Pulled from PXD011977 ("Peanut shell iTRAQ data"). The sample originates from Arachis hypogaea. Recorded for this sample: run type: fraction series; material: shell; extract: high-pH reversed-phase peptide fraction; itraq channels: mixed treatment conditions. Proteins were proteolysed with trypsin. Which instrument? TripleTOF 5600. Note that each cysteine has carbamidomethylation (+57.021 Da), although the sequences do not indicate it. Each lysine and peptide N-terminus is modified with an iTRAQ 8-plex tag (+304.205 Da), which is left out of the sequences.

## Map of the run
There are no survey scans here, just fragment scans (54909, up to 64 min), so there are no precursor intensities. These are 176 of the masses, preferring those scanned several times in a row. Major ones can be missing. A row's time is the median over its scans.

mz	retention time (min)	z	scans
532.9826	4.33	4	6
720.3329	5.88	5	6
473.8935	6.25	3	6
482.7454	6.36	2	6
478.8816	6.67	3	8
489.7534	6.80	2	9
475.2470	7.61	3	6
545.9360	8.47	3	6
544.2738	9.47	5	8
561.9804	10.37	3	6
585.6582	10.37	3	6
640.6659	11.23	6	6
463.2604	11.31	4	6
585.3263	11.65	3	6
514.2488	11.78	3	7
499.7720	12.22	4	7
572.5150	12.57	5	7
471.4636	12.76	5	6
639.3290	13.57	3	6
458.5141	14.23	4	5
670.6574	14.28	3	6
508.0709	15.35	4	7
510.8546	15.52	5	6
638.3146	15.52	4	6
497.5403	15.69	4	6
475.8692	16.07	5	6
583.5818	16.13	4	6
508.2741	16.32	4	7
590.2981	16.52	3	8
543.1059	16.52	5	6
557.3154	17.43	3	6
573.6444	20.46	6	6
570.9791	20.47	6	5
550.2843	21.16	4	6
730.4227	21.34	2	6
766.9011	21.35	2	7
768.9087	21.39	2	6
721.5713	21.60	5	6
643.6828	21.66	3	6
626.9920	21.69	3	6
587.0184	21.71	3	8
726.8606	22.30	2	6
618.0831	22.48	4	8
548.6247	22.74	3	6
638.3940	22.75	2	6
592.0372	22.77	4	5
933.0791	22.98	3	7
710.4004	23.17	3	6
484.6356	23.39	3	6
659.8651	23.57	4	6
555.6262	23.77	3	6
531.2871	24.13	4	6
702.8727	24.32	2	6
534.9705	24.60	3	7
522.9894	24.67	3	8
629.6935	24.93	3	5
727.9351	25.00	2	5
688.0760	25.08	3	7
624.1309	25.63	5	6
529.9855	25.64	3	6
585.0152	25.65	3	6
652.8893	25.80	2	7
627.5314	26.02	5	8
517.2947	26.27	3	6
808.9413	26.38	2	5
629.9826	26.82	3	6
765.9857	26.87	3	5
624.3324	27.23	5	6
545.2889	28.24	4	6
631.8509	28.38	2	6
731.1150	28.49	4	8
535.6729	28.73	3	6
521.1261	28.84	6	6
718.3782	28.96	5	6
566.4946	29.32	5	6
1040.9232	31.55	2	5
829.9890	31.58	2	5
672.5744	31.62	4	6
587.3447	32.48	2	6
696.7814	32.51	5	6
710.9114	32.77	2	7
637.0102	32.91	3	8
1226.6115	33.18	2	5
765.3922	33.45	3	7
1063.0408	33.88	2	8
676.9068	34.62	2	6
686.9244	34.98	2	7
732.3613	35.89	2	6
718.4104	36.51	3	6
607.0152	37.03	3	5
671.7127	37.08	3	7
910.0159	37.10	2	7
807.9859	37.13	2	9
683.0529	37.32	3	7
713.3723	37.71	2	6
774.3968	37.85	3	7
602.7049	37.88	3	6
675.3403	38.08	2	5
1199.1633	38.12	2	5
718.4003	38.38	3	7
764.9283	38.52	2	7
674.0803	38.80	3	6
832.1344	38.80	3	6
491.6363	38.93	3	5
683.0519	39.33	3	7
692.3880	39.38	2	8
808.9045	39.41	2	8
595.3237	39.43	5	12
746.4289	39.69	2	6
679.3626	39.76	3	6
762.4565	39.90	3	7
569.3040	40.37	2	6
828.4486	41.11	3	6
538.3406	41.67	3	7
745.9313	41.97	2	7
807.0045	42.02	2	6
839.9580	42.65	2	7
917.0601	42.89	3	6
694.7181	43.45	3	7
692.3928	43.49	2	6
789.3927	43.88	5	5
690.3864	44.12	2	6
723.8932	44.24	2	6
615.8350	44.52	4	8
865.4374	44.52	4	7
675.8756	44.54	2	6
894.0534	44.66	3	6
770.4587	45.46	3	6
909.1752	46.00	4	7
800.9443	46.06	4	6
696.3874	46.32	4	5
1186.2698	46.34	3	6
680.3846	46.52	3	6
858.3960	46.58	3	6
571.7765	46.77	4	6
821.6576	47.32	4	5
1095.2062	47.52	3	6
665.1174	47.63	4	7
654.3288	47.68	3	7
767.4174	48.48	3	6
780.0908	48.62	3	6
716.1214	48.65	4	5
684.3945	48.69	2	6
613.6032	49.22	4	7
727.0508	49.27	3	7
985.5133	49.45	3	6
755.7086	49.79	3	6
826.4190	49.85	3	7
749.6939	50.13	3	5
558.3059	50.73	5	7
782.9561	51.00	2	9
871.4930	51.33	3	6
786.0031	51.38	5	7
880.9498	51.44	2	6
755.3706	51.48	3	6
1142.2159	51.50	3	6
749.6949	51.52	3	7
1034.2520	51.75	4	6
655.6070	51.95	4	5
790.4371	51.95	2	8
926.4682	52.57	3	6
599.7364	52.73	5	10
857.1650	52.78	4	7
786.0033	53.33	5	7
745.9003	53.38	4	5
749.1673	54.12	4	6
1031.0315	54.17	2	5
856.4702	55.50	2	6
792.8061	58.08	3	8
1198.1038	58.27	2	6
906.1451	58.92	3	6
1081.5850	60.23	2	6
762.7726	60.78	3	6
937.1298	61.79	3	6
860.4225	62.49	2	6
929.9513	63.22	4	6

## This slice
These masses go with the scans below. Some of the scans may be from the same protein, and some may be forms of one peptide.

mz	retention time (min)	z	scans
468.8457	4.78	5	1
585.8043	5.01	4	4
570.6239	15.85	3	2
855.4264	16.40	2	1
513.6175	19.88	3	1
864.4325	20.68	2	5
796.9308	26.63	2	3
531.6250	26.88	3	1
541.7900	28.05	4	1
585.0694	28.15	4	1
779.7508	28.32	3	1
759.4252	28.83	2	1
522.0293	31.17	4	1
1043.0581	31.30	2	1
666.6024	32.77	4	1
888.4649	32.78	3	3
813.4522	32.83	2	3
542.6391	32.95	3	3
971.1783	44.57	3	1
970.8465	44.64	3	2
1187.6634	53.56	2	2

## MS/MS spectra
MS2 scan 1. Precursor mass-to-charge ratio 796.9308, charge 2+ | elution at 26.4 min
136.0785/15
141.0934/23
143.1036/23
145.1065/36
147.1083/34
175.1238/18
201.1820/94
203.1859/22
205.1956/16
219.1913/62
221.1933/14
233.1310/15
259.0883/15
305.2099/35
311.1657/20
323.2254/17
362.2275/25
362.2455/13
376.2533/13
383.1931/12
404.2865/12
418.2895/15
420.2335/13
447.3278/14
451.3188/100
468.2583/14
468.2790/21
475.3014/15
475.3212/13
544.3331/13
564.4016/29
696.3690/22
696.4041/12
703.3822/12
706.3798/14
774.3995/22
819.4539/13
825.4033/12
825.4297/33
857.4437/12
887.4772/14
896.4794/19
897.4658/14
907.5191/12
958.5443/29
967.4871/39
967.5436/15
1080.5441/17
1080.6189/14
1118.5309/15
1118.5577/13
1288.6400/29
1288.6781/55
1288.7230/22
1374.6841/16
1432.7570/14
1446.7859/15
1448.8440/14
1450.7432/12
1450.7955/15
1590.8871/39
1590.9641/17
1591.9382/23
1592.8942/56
Ion assignments: y6 at 703.38; y7 at 774.40; y8 at 887.48; y9 at 958.54; y10 at 1118.56; b1 at 362.23; b2 at 475.32; b4 at 706.38; b5 at 819.45; b10-NH3 at 1288.64; a2 at 447.33; intact tag at 305.21
Best match: GLCAIAQAESLR
Estimated confidence: 0.90
Next best: none found
From: 40S ribosomal protein S3 (Ahy_A01g001693, A0A0A6ZDX8)

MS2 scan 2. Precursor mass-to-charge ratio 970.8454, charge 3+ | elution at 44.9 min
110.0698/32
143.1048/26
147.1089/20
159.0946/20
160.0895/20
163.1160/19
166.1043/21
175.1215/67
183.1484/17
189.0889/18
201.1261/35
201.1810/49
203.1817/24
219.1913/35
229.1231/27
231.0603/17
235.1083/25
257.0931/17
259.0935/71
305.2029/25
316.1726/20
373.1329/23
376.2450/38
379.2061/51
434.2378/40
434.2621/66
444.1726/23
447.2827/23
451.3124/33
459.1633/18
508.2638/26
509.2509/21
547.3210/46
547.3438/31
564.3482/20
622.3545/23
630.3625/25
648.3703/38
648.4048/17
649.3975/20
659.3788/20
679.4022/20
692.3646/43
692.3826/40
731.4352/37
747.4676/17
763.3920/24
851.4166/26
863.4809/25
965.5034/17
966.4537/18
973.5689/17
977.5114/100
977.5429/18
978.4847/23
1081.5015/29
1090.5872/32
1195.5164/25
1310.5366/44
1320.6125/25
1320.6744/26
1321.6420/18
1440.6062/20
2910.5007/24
Ion assignments: y1 at 175.12; y4 at 564.35; y7 at 851.42; y8 at 966.45; y19(2+) at 1090.59; b1 at 376.25; b2 at 447.28; b5 at 731.44; b7 at 973.57; y3-NH3 at 434.24; y4-NH3 at 547.32; imm(H) at 110.07
Best match: AAVNALQ[Deamidated]HQPIVNAVIDGDDIIYR
Estimated confidence: 0.40
Next best: something unlisted (confidence 0.60)
From: dihydrolipoyllysine-residue succinyltransferase (Ahy_A07g031272, A0A445C3D4), if the peptide is right

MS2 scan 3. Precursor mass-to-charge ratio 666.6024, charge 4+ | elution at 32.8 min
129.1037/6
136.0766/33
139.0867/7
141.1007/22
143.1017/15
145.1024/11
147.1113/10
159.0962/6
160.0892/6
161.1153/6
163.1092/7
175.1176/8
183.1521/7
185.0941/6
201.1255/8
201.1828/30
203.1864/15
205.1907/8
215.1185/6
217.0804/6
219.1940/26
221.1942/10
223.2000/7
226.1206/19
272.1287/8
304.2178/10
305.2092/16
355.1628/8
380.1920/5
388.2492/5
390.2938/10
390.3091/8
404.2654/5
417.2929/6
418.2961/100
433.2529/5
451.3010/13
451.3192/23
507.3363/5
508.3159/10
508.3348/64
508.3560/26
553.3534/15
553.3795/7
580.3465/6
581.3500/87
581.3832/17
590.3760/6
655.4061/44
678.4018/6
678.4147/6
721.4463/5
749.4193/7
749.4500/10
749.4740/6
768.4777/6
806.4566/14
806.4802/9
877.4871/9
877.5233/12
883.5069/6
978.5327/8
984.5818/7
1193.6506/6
Ion assignments: y1 at 451.32; y2 at 508.33; y3 at 655.41; y4 at 768.48; y5 at 883.51; y6 at 984.58; b1 at 418.30; b2 at 581.35; b3 at 678.41; b4 at 749.45; b5 at 806.48; b6 at 877.52; b9 at 1193.65; y5-H2O(2+) at 433.25; a1 at 390.31; internal-VT at 201.13; internal-TD at 217.08; internal-PAG at 226.12; imm(Y) at 136.08
Best match: LYPAGATTNSQDGVTDLFGK
Estimated confidence: 0.99
Next best: none found
From: Dihydroorotase, mitochondrial (Ahy_A08g040461, A0A445BZA4)

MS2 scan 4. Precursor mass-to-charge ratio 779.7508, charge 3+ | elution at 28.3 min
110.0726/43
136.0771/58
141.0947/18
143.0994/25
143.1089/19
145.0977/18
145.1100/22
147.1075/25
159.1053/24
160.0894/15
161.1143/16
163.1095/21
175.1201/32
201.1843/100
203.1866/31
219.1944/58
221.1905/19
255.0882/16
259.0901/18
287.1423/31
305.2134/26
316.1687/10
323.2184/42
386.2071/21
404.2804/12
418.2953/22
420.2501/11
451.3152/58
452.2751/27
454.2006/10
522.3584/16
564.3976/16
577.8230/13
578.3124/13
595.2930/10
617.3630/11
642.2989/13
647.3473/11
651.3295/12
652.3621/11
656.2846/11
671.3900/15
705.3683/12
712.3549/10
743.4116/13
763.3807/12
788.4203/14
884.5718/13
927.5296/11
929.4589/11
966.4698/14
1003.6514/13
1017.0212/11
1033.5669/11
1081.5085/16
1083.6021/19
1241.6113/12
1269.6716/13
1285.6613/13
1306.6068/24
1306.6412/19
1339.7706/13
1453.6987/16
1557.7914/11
Ion assignments: y1 at 175.12; y8 at 966.47; y11 at 1306.64; y12 at 1453.70; b1 at 452.28; b2 at 884.57; a3 at 1003.65; imm(Y) at 136.08; intact tag at 305.21
Best match: FKFPENSVELYAER
Estimated confidence: 0.90
Next best: none found
From: 40S ribosomal protein S3 (Ahy_A01g001693, A0A0A6ZDX8)

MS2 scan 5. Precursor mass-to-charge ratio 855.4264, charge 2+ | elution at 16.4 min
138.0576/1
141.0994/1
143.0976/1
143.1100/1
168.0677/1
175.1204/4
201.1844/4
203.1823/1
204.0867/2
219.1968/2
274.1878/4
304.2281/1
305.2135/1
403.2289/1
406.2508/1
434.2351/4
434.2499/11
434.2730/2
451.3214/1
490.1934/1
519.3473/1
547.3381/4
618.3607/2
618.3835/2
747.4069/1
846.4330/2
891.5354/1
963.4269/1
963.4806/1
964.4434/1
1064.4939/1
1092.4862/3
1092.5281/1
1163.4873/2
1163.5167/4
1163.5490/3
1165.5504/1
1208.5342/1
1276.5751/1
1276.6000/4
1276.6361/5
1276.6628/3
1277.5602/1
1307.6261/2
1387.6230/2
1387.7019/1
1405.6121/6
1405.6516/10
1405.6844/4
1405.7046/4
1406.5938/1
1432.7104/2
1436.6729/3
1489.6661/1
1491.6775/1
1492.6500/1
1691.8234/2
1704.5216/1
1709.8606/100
Ion assignments: y1 at 175.12; y2 at 274.19; y3 at 403.23; y9 at 963.43; y10 at 1092.49; y11 at 1163.52; y12 at 1276.60; b1 at 434.25; b2 at 547.34; b3 at 618.38; b4 at 747.41; b7 at 1064.49; b10 at 1307.63; b11 at 1436.67; a1 at 406.25; a2 at 519.35; prec-H2O(2+) at 846.43; prec at 1709.86
Best match: ELAED[Dehydrated]GYSGVEVR
Estimated confidence: 0.75
Next best: ELAEDGYS[Dehydrated]GVEVR (confidence 0.05); something unlisted (confidence 0.20)
Localization is not certain.
From: 40S ribosomal protein S3 (Ahy_A01g001693, A0A0A6ZDX8)

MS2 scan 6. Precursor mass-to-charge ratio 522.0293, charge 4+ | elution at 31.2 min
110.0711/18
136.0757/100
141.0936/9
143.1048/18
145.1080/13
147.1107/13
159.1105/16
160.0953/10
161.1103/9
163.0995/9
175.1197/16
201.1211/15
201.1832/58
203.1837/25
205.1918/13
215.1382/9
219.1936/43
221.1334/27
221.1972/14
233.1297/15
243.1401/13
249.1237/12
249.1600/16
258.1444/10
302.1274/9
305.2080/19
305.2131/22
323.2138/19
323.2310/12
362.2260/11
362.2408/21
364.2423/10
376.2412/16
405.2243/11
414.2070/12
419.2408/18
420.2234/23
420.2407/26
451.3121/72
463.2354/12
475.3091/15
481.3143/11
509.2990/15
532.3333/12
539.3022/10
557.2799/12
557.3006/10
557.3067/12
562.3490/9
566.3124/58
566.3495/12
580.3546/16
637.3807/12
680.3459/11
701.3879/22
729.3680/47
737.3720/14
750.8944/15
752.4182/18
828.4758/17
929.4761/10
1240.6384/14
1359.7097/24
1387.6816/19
Ion assignments: y1 at 451.31; y3 at 637.38; y4 at 752.42; b1 at 362.24; b2 at 509.30; y9-NH3 at 1240.64; a2 at 481.31; internal-ASV at 258.14; imm(Y) at 136.08; intact tag at 305.21
Best match: GFGYVTFASVDDAK
Estimated confidence: 0.90
Next best: none found
From: RRM domain-containing protein (Ahy_B05g079566, A0A444ZAA2)

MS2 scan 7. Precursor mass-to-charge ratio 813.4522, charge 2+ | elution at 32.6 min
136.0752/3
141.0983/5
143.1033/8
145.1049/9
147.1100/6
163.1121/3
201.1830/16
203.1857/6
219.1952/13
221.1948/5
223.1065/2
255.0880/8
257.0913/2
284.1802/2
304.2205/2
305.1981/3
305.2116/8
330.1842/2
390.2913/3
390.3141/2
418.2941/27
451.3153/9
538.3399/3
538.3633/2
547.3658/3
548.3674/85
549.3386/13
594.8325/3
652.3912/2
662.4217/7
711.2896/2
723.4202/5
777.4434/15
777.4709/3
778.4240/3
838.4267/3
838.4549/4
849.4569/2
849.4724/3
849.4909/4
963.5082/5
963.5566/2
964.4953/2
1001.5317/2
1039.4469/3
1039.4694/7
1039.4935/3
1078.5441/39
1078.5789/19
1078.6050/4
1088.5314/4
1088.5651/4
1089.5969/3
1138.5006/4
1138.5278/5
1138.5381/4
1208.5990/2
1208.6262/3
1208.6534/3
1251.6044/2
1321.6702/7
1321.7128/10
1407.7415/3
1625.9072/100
Ion assignments: y1 at 451.32; y2 at 548.37; y4 at 849.47; y5 at 964.50; y7 at 1208.63; b1 at 418.29; b2 at 549.34; b3 at 662.42; b4 at 777.44; b6 at 1078.54; prec at 1625.91; intact tag at 305.21
Best match: IMLDWDPK
Estimated confidence: 0.99
Next best: none found
From: 40S ribosomal protein S3 (Ahy_A01g001693, A0A0A6ZDX8)

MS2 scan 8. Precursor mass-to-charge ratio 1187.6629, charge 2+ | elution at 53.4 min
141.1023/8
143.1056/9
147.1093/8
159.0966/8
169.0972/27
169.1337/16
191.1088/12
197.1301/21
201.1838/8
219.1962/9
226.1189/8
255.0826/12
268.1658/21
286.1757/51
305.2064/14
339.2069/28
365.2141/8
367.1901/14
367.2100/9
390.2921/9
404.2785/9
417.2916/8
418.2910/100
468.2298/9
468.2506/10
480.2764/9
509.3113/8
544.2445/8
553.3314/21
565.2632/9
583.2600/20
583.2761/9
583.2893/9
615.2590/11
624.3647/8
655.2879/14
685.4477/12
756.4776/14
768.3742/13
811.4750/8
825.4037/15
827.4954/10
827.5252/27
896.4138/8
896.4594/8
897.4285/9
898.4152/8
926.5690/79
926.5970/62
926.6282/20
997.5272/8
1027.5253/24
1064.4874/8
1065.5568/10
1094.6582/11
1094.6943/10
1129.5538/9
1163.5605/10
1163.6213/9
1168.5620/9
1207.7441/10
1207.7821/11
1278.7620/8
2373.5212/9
Ion assignments: y3 at 286.18; y6 at 553.33; y7 at 624.36; b1 at 418.29; b4 at 685.45; b5 at 756.48; b6 at 827.53; b7 at 926.60; b9 at 1094.69; b10 at 1207.78; y3-H2O at 268.17; a1 at 390.29; internal-PAVP at 365.21
Best match: IPVAAAVPALAN[Deamidated]DIEAPAVPVA
Estimated confidence: 0.85
Next best: something unlisted (confidence 0.15)
From: 40S ribosomal protein S3 (Ahy_A01g001693, A0A0A6ZDX8)

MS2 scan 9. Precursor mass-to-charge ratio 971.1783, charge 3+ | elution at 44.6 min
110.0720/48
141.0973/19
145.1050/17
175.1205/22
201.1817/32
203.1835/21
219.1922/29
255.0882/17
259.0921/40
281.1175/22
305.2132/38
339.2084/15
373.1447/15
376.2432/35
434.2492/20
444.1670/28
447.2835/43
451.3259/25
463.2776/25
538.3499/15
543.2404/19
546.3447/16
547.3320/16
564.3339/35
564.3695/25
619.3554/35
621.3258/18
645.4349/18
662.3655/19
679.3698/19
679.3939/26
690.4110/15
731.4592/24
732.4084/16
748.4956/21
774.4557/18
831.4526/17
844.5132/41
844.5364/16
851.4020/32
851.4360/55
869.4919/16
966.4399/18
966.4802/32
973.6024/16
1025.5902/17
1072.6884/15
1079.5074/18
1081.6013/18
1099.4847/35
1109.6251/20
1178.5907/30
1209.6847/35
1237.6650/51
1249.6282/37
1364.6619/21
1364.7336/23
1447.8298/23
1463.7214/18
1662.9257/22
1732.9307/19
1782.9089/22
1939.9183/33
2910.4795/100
Ion assignments: y1 at 175.12; y4 at 564.33; y5 at 679.37; y7 at 851.44; y8 at 966.44; y9 at 1079.51; y10 at 1178.59; y11 at 1249.63; y12 at 1364.66; y13 at 1463.72; b1 at 376.24; b2 at 447.28; b3 at 546.34; b6 at 844.51; b8 at 1109.63; b9 at 1237.67; b9(2+) at 619.36; b11 at 1447.83; b13(2+) at 831.45; b14 at 1732.93; y4-NH3 at 547.33; a9 at 1209.68; imm(H) at 110.07
Best match: AAVNALQHQPIVN[Deamidated]AVIDGDDIIYR as its M+1 isotope
Estimated confidence: 0.90
Next best: none found
From: dihydrolipoyllysine-residue succinyltransferase (Ahy_A07g031272, A0A445C3D4)

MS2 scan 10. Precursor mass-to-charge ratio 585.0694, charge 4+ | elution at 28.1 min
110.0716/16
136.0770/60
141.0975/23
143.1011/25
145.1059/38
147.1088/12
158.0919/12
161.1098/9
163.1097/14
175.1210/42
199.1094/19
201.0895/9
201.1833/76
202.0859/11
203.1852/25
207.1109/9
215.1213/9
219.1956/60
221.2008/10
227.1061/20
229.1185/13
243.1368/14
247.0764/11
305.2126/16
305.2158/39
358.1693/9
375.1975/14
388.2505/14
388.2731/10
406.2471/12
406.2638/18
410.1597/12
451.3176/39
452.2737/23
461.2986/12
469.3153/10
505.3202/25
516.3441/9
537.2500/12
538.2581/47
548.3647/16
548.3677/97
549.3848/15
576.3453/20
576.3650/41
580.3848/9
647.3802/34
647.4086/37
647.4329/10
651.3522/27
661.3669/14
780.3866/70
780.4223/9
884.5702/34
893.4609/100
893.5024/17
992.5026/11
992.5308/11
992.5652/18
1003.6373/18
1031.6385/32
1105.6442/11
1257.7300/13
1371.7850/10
The same neutral mass as scan 4, in a different charge state and at about the same time. Recurring here: that scan's b1, b2 and y1.
Ion assignments: y1 at 175.12; y3 at 375.20; y4 at 538.26; y5 at 651.35; y6 at 780.39; b1 at 452.27; b2 at 884.57; b3 at 1031.64; b5 at 1257.73; b6 at 1371.79; y1-NH3 at 158.09; y3-NH3 at 358.17; a3 at 1003.64; imm(Y) at 136.08; intact tag at 305.21
Best match: FKFPENSVELYAER
Estimated confidence: 0.99
Next best: none found
From: 40S ribosomal protein S3 (Ahy_A01g001693, A0A0A6ZDX8)
Likely interfering peptide: TVAAMDVLVPK (3+, m/z 584.68): y1 at 451.32; y2 at 548.37; b3 at 576.37; y3 at 647.43; b6 at 893.46; b7 at 992.53

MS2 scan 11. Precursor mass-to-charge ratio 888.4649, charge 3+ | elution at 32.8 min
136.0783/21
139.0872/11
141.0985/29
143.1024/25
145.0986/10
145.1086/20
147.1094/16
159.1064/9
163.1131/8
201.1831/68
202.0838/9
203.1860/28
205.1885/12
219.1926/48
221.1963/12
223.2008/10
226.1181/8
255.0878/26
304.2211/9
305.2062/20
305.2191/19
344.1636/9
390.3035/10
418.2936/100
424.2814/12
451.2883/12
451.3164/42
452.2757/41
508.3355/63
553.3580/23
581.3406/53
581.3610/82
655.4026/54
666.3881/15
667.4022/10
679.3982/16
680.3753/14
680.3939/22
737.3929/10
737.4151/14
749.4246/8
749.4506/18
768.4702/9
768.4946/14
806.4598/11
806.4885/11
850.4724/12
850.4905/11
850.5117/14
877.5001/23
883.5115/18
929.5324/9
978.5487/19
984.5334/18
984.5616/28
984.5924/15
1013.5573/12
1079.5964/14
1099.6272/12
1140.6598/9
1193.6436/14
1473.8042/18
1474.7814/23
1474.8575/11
The same neutral mass as scan 3, in a different charge state and at about the same time. Recurring here: that scan's b4, b9, y1, y2, y3, y4, y5 and y6.
Ion assignments: y1 at 451.32; y2 at 508.34; y3 at 655.40; y4 at 768.49; y5 at 883.51; y6 at 984.56; y8 at 1140.66; b1 at 418.29; b2 at 581.36; b4 at 749.45; b5 at 806.46; b6 at 877.50; b7 at 978.55; b8 at 1079.60; b9 at 1193.64; a1 at 390.30; a2 at 553.36; internal-PAG at 226.12; imm(Y) at 136.08
Best match: LYPAGATTNSQDGVTDLFGK
Estimated confidence: 0.99
Next best: none found
From: Dihydroorotase, mitochondrial (Ahy_A08g040461, A0A445BZA4)

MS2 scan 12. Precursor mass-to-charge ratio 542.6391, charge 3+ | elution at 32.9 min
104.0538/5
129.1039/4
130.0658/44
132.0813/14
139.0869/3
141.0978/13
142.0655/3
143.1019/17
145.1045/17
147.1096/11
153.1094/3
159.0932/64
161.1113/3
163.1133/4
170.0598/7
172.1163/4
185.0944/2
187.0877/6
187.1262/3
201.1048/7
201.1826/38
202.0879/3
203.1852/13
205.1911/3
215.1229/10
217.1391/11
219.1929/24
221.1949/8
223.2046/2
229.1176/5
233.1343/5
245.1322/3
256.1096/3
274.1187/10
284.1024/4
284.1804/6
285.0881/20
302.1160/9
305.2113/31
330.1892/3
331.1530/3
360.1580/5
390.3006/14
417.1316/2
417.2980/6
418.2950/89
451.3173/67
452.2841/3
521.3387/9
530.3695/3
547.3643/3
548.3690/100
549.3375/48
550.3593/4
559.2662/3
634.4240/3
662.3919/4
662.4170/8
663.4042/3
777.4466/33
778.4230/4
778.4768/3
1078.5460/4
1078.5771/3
Same neutral mass as scan 7, in a different charge state and at about the same time. Recurring here: scan 7's b1, b2, b3, b4, b6, y1 and y2.
Ion assignments: y1 at 451.32; y2 at 548.37; y3 at 663.40; b1 at 418.30; b2 at 549.34; b3 at 662.42; b4 at 777.45; b6 at 1078.55; a1 at 390.30; a2 at 521.34; a3 at 634.42; internal-LD at 229.12; internal-ML at 245.13; internal-MLD at 360.16; imm(M) at 104.05; imm(W) at 159.09; intact tag at 305.21
Best match: IMLDWDPK
Estimated confidence: 0.99
Next best: none found
From: 40S ribosomal protein S3 (Ahy_A01g001693, A0A0A6ZDX8)

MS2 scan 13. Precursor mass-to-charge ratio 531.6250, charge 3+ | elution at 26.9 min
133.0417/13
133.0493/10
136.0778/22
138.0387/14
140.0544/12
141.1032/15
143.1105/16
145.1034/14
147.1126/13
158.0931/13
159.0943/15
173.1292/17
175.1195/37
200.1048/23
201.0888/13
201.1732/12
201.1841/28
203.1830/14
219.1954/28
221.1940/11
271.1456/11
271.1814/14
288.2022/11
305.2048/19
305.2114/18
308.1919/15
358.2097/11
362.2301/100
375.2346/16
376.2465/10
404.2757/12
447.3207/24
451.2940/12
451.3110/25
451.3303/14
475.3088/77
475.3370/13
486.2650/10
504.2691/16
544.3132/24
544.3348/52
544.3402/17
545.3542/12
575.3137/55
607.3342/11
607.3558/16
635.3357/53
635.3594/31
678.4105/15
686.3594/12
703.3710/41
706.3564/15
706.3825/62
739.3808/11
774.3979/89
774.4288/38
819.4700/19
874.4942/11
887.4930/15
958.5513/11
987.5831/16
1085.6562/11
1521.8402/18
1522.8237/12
The same neutral mass as scan 1, in a different charge state. The peaks in common include that scan's b1, b2, b4, b5, y6, y7 and y8.
Ion assignments: y1 at 175.12; y2 at 288.20; y3 at 375.23; y4 at 504.27; y5 at 575.31; y6 at 703.37; y7 at 774.40; y8 at 887.49; b1 at 362.23; b2 at 475.31; b4 at 706.38; b5 at 819.47; y1-NH3 at 158.09; y2-NH3 at 271.18; y3-NH3 at 358.21; y4-H2O at 486.27; a2 at 447.32; a3 at 607.36; imm(C(cam)) at 133.04; intact tag at 305.21
Best match: GLCAIAQAESLR
Estimated confidence: 0.99
Next best: none found
From: 40S ribosomal protein S3 (Ahy_A01g001693, A0A0A6ZDX8)

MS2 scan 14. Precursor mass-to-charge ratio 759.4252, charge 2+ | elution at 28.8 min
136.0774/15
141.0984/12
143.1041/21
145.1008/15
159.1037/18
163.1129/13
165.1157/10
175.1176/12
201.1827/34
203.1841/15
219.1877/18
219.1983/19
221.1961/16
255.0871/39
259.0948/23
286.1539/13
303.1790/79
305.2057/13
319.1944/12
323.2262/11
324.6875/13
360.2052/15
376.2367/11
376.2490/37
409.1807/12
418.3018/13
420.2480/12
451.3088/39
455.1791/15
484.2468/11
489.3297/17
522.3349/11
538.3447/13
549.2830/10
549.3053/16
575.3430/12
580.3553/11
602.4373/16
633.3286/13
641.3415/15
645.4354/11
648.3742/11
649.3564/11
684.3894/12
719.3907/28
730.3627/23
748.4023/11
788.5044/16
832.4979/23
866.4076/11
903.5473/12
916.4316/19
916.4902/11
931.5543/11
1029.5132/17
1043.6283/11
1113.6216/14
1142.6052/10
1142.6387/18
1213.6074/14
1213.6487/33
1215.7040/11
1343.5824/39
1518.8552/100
Ion assignments: y1 at 175.12; y2 at 303.18; y9 at 916.43; y10 at 1029.51; y11 at 1142.61; b1 at 376.25; b2 at 489.33; b8 at 1043.63; b10 at 1215.70; y2-NH3 at 286.15
Best match: ALLADLAAGDQR
Estimated confidence: 0.99
Next best: none found
From: Sucrose transport protein (Ahy_B09g099216, A0A444XTA2)

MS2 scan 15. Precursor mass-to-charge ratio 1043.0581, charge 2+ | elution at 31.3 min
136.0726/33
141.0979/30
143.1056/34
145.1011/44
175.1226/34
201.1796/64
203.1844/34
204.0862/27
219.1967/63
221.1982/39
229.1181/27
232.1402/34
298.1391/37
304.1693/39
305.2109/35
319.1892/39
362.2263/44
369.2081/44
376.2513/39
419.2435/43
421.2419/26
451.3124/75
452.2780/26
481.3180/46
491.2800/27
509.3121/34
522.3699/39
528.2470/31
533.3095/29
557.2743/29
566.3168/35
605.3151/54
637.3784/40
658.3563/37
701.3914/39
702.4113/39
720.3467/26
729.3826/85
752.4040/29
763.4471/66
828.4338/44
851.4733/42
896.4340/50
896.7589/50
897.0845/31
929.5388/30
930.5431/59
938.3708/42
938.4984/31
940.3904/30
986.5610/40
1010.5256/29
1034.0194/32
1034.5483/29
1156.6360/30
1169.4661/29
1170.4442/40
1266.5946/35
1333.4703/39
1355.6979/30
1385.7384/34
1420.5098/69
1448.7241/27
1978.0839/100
Same neutral mass as scan 6, at another charge and at about the same time. Recurring here: that scan's y1, y3 and y4.
Ion assignments: y1 at 451.31; y3 at 637.38; y4 at 752.40; y5 at 851.47; y6 at 938.50; b1 at 362.23; b3 at 566.32; b4 at 729.38; b5 at 828.43; b11 at 1448.72; b2-H2O at 491.28; a4 at 701.39; prec-NH3(2+) at 1034.55; imm(Y) at 136.07; intact tag at 305.21
Best match: GFGYVTFASVDDAK
Estimated confidence: 0.90
Next best: none found
From: RRM domain-containing protein (Ahy_B05g079566, A0A444ZAA2)

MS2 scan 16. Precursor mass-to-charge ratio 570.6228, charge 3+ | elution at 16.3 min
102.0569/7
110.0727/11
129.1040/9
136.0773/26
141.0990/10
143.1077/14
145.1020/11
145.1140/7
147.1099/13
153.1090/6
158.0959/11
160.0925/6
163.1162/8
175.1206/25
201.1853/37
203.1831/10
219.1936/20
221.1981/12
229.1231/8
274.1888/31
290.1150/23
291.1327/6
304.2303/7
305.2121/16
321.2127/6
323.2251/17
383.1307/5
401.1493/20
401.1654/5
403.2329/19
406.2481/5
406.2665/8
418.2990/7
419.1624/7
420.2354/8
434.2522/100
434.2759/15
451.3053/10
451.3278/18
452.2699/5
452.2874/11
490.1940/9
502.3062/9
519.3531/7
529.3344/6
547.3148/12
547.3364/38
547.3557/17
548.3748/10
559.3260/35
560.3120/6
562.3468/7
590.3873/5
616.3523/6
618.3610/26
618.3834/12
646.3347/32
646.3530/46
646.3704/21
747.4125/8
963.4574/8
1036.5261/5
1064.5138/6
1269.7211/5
Ion assignments: y1 at 175.12; y2 at 274.19; y3 at 403.23; y4 at 502.31; y5 at 559.33; y6 at 646.35; y9 at 963.46; b1 at 434.25; b2 at 547.34; b3 at 618.38; b4 at 747.41; b7 at 1064.51; b2-H2O at 529.33; a1 at 406.27; a2 at 519.35; a3 at 590.39; a7 at 1036.53; imm(E) at 102.06; imm(Y) at 136.08; intact tag at 305.21
Best match: ELAED[Dehydrated]GYSGVEVR
Estimated confidence: 0.85
Next best: something unlisted (confidence 0.15)
From: 40S ribosomal protein S3 (Ahy_A01g001693, A0A0A6ZDX8)

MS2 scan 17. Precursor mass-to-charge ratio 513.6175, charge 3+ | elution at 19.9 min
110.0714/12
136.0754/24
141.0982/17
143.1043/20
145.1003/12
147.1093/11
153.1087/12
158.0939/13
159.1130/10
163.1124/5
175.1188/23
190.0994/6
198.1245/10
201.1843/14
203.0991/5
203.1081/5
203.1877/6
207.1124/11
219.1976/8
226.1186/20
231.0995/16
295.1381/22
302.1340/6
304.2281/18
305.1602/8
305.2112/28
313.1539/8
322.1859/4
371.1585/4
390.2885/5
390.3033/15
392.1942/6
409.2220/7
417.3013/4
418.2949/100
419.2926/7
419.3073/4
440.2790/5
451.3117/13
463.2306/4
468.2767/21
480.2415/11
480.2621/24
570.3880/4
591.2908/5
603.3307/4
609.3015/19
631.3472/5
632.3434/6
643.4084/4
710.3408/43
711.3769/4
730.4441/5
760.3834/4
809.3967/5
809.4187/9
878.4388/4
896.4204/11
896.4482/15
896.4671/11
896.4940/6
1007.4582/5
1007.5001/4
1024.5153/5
Ion assignments: y1 at 175.12; y2 at 322.19; y3 at 409.22; y4 at 480.26; y5 at 609.30; y6 at 710.34; y7 at 809.42; y8 at 896.45; y9 at 1024.52; b1 at 418.29; b3 at 643.41; b4 at 730.44; y1-NH3 at 158.09; y2-NH3 at 305.16; y3-NH3 at 392.19; y4-NH3 at 463.23; y5-H2O at 591.29; y8-H2O at 878.44; a1 at 390.30; internal-PQ-CO at 198.12; internal-PQ at 226.12; internal-TE at 231.10; internal-PQS-H2O at 295.14; internal-TEA at 302.13; internal-PQS at 313.15; intact tag at 305.21
Best match: IPQSVTEASFR
Estimated confidence: 0.99
Next best: none found
From: RRM domain-containing protein (Ahy_B05g079566, A0A444ZAA2)

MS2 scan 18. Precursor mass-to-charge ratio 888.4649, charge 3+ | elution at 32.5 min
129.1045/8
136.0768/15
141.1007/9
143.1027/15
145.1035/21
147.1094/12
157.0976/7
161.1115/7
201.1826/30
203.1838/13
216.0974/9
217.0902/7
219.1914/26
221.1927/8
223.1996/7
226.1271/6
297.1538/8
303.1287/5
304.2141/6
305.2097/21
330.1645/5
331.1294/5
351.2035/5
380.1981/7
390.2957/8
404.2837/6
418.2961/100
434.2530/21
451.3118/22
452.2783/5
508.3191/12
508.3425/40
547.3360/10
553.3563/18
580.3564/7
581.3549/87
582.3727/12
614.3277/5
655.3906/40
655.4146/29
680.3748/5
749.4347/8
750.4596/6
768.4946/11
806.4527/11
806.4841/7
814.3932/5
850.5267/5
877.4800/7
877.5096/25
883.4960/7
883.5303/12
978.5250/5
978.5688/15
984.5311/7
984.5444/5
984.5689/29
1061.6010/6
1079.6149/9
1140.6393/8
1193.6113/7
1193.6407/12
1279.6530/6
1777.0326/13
The same precursor as scan 11 and at about the same time. Recurring here: that scan's b9, y1, y2, y3, y4, y5, y6 and y8.
Ion assignments: y1 at 451.31; y2 at 508.34; y3 at 655.41; y4 at 768.49; y5 at 883.53; y6 at 984.57; y8 at 1140.64; b1 at 418.30; b2 at 581.35; b5 at 806.48; b6 at 877.51; b7 at 978.57; b8 at 1079.61; b9 at 1193.64; b8-H2O at 1061.60; a1 at 390.30; a2 at 553.36; internal-GV at 157.10; internal-TN at 216.10; internal-PAGA at 297.15; internal-TNS at 303.13; internal-TDL at 330.16; imm(Y) at 136.08
Best match: LYPAGATTNSQDGVTDLFGK
Estimated confidence: 0.99
Next best: none found
From: Dihydroorotase, mitochondrial (Ahy_A08g040461, A0A445BZA4)

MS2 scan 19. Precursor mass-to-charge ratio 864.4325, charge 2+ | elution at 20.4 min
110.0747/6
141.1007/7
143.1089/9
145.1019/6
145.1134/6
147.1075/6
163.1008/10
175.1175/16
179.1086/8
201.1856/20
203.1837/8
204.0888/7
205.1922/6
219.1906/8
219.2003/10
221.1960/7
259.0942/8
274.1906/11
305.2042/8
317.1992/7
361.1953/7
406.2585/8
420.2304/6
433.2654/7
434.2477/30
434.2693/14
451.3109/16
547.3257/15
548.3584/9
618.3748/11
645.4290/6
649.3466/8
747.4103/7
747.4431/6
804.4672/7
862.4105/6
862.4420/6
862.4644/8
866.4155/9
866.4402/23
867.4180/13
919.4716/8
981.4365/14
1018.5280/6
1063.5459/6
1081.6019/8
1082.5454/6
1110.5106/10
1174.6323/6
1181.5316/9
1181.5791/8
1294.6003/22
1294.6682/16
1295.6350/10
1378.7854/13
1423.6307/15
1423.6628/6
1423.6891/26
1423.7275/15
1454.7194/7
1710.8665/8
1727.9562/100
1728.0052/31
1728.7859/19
Compared with scan 16, this peptide measures about 18.00 Da heavier. Shared peaks include that scan's b1, b3, b4, y1 and y2.
Ion assignments: y1 at 175.12; y2 at 274.19; y8 at 866.44; y10 at 1110.51; y11 at 1181.53; b1 at 434.25; b3 at 618.37; b4 at 747.41; b5 at 862.44; b6 at 919.47; b7 at 1082.55; b11 at 1454.72; a1 at 406.26
Best match: ELAEDGYSGVEVR
Estimated confidence: 0.99
Next best: none found
From: 40S ribosomal protein S3 (Ahy_A01g001693, A0A0A6ZDX8)

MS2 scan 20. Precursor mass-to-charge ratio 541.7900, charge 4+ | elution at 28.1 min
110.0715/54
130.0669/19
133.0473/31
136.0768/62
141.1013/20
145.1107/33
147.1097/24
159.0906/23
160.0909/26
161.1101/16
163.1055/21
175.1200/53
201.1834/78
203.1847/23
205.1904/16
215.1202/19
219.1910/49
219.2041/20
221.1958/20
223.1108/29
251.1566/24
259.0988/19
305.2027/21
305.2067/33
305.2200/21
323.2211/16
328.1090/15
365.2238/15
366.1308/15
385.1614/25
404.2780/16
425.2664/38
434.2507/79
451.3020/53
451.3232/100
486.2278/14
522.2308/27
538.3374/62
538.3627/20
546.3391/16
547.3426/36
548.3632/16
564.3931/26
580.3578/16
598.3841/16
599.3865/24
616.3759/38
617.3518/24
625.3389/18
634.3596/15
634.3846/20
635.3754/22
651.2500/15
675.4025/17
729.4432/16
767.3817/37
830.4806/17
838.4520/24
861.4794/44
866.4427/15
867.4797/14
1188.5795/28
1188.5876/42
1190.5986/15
Ion assignments: y1 at 175.12; y3 at 425.27; y4 at 538.34; y5 at 675.40; y6 at 861.48; y9 at 1188.59; b1 at 434.25; b2 at 547.34; b3 at 634.36; b4-H2O at 729.44; b5-H2O at 830.48; internal-PDDWH at 651.25; imm(H) at 110.07; imm(W) at 159.09
Best match: ELSITQPDDWHLHLR
Estimated confidence: 0.99
Next best: none found
From: Dihydroorotase, mitochondrial (Ahy_A08g040461, A0A445BZA4)

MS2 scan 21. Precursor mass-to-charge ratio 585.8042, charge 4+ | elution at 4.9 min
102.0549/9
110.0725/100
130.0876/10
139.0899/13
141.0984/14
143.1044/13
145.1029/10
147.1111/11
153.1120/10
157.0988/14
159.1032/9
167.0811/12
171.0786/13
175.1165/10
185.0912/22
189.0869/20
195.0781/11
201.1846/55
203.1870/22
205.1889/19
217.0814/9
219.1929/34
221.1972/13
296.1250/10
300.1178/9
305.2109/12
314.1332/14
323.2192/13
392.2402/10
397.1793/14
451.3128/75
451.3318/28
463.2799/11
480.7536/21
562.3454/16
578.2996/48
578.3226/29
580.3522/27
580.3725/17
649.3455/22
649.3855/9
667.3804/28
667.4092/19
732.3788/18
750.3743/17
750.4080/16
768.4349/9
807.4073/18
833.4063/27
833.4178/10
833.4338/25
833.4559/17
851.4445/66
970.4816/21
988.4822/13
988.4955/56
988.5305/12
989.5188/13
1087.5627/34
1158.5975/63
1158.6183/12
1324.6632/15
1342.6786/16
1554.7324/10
Ion assignments: y1 at 451.31; y2 at 580.35; y3 at 667.38; y4 at 768.43; b1 at 392.24; b2 at 463.28; b3 at 578.30; b4 at 649.35; b5 at 750.41; b6 at 851.44; b7 at 988.50; b8 at 1087.56; b9 at 1158.60; b11 at 1342.68; y2-H2O at 562.35; y3-H2O at 649.39; b5-H2O at 732.38; b6-H2O at 833.43; b7-H2O at 970.48; b11-H2O at 1324.66; b13-H2O at 1554.73; internal-PS-H2O at 167.08; internal-PS at 185.09; internal-TS at 189.09; internal-SE at 217.08; internal-PSE at 314.13; imm(E) at 102.05; imm(H) at 110.07; intact tag at 305.21
Best match: SADATTHVAPSETTSEK
Estimated confidence: 0.99
Next best: none found
From: dihydrolipoyllysine-residue succinyltransferase (Ahy_A07g031272, A0A445C3D4)

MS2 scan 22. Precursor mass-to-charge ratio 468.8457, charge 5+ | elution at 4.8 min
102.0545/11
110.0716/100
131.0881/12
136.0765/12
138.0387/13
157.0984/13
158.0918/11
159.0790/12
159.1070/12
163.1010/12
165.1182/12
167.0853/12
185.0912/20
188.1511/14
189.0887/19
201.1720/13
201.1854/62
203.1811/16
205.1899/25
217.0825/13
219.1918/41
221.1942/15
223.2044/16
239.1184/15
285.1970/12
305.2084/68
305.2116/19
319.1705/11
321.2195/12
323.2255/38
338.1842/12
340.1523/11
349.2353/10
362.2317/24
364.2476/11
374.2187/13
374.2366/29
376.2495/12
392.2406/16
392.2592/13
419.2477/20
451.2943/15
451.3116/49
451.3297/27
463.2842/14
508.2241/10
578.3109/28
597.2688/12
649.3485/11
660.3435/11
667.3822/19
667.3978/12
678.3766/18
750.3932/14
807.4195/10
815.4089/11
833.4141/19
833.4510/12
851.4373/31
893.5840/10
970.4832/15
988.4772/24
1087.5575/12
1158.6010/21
Same neutral mass as scan 21, at another charge and at about the same time. The peaks in common include that scan's b2, b3, b4, b5, b6, b8, b9 and y1.
Ion assignments: y1 at 451.31; y3 at 667.40; b1 at 392.24; b2 at 463.28; b3 at 578.31; b4 at 649.35; b5 at 750.39; b6 at 851.44; b8 at 1087.56; b9 at 1158.60; b6-H2O at 833.41; b7-H2O at 970.48; a1 at 364.25; internal-THV at 338.18; imm(E) at 102.05; imm(H) at 110.07; intact tag at 305.21
Best match: SADATTHVAPSETTSEK
Estimated confidence: 0.99
Next best: none found
From: dihydrolipoyllysine-residue succinyltransferase (Ahy_A07g031272, A0A445C3D4)

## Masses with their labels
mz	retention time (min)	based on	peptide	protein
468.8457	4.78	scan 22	SADATTHVAPSETTSEK	dihydrolipoyllysine-residue succinyltransferase (A0A445C3D4)
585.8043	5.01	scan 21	SADATTHVAPSETTSEK	dihydrolipoyllysine-residue succinyltransferase (A0A445C3D4)
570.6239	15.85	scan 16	ELAED[Dehydrated]GYSGVEVR	40S ribosomal protein S3 (A0A0A6ZDX8)
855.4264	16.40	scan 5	ELAED[Dehydrated]GYSGVEVR (site uncertain)	40S ribosomal protein S3 (A0A0A6ZDX8)
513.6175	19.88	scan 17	IPQSVTEASFR	RRM domain-containing protein (A0A444ZAA2)
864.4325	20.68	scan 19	ELAEDGYSGVEVR	40S ribosomal protein S3 (A0A0A6ZDX8)
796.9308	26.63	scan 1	GLCAIAQAESLR	40S ribosomal protein S3 (A0A0A6ZDX8)
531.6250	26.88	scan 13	GLCAIAQAESLR	40S ribosomal protein S3 (A0A0A6ZDX8)
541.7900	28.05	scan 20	ELSITQPDDWHLHLR	Dihydroorotase, mitochondrial (A0A445BZA4)
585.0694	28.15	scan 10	FKFPENSVELYAER	40S ribosomal protein S3 (A0A0A6ZDX8)
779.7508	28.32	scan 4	FKFPENSVELYAER	40S ribosomal protein S3 (A0A0A6ZDX8)
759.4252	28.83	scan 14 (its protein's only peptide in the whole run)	ALLADLAAGDQR	Sucrose transport protein (A0A444XTA2) (rests on one peptide)
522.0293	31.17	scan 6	GFGYVTFASVDDAK	RRM domain-containing protein (A0A444ZAA2)
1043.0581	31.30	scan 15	GFGYVTFASVDDAK	RRM domain-containing protein (A0A444ZAA2)
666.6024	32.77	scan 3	LYPAGATTNSQDGVTDLFGK	Dihydroorotase, mitochondrial (A0A445BZA4)
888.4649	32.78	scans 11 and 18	LYPAGATTNSQDGVTDLFGK	Dihydroorotase, mitochondrial (A0A445BZA4)
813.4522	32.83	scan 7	IMLDWDPK	40S ribosomal protein S3 (A0A0A6ZDX8)
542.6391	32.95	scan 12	IMLDWDPK	40S ribosomal protein S3 (A0A0A6ZDX8)
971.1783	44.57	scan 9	AAVNALQHQPIVN[Deamidated]AVIDGDDIIYR as its M+1 isotope	dihydrolipoyllysine-residue succinyltransferase (A0A445C3D4)
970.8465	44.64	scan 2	AAVNALQ[Deamidated]HQPIVNAVIDGDDIIYR (only a guess)	dihydrolipoyllysine-residue succinyltransferase (A0A445C3D4), if the peptide is right
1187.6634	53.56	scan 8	IPVAAAVPALAN[Deamidated]DIEAPAVPVA	40S ribosomal protein S3 (A0A0A6ZDX8)

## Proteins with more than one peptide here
- Scans 1, 4, 5, 7, 8, 10, 12, 13, 16 and 19: 5 peptides of 40S ribosomal protein S3 (Ahy_A01g001693, A0A0A6ZDX8). These scans cover residues 29-41, 78-91, 96-107, 189-196 and 223-244 of its 244 residues.
- Scans 3, 11, 18 and 20: 2 peptides of Dihydroorotase, mitochondrial (Ahy_A08g040461, A0A445BZA4). These scans cover residues 536-550 and 633-652 of its 880 residues.
- Scans 6, 15 and 17: 2 peptides of RRM domain-containing protein (Ahy_B05g079566, A0A444ZAA2). These scans cover residues 474-487 and 527-537 of its 800 residues.
- Scans 9, 21 and 22: 2 peptides of dihydrolipoyllysine-residue succinyltransferase (Ahy_A07g031272, A0A445C3D4). These scans cover residues 172-188 and 307-330 of its 471 residues. Scan 2 may belong here too.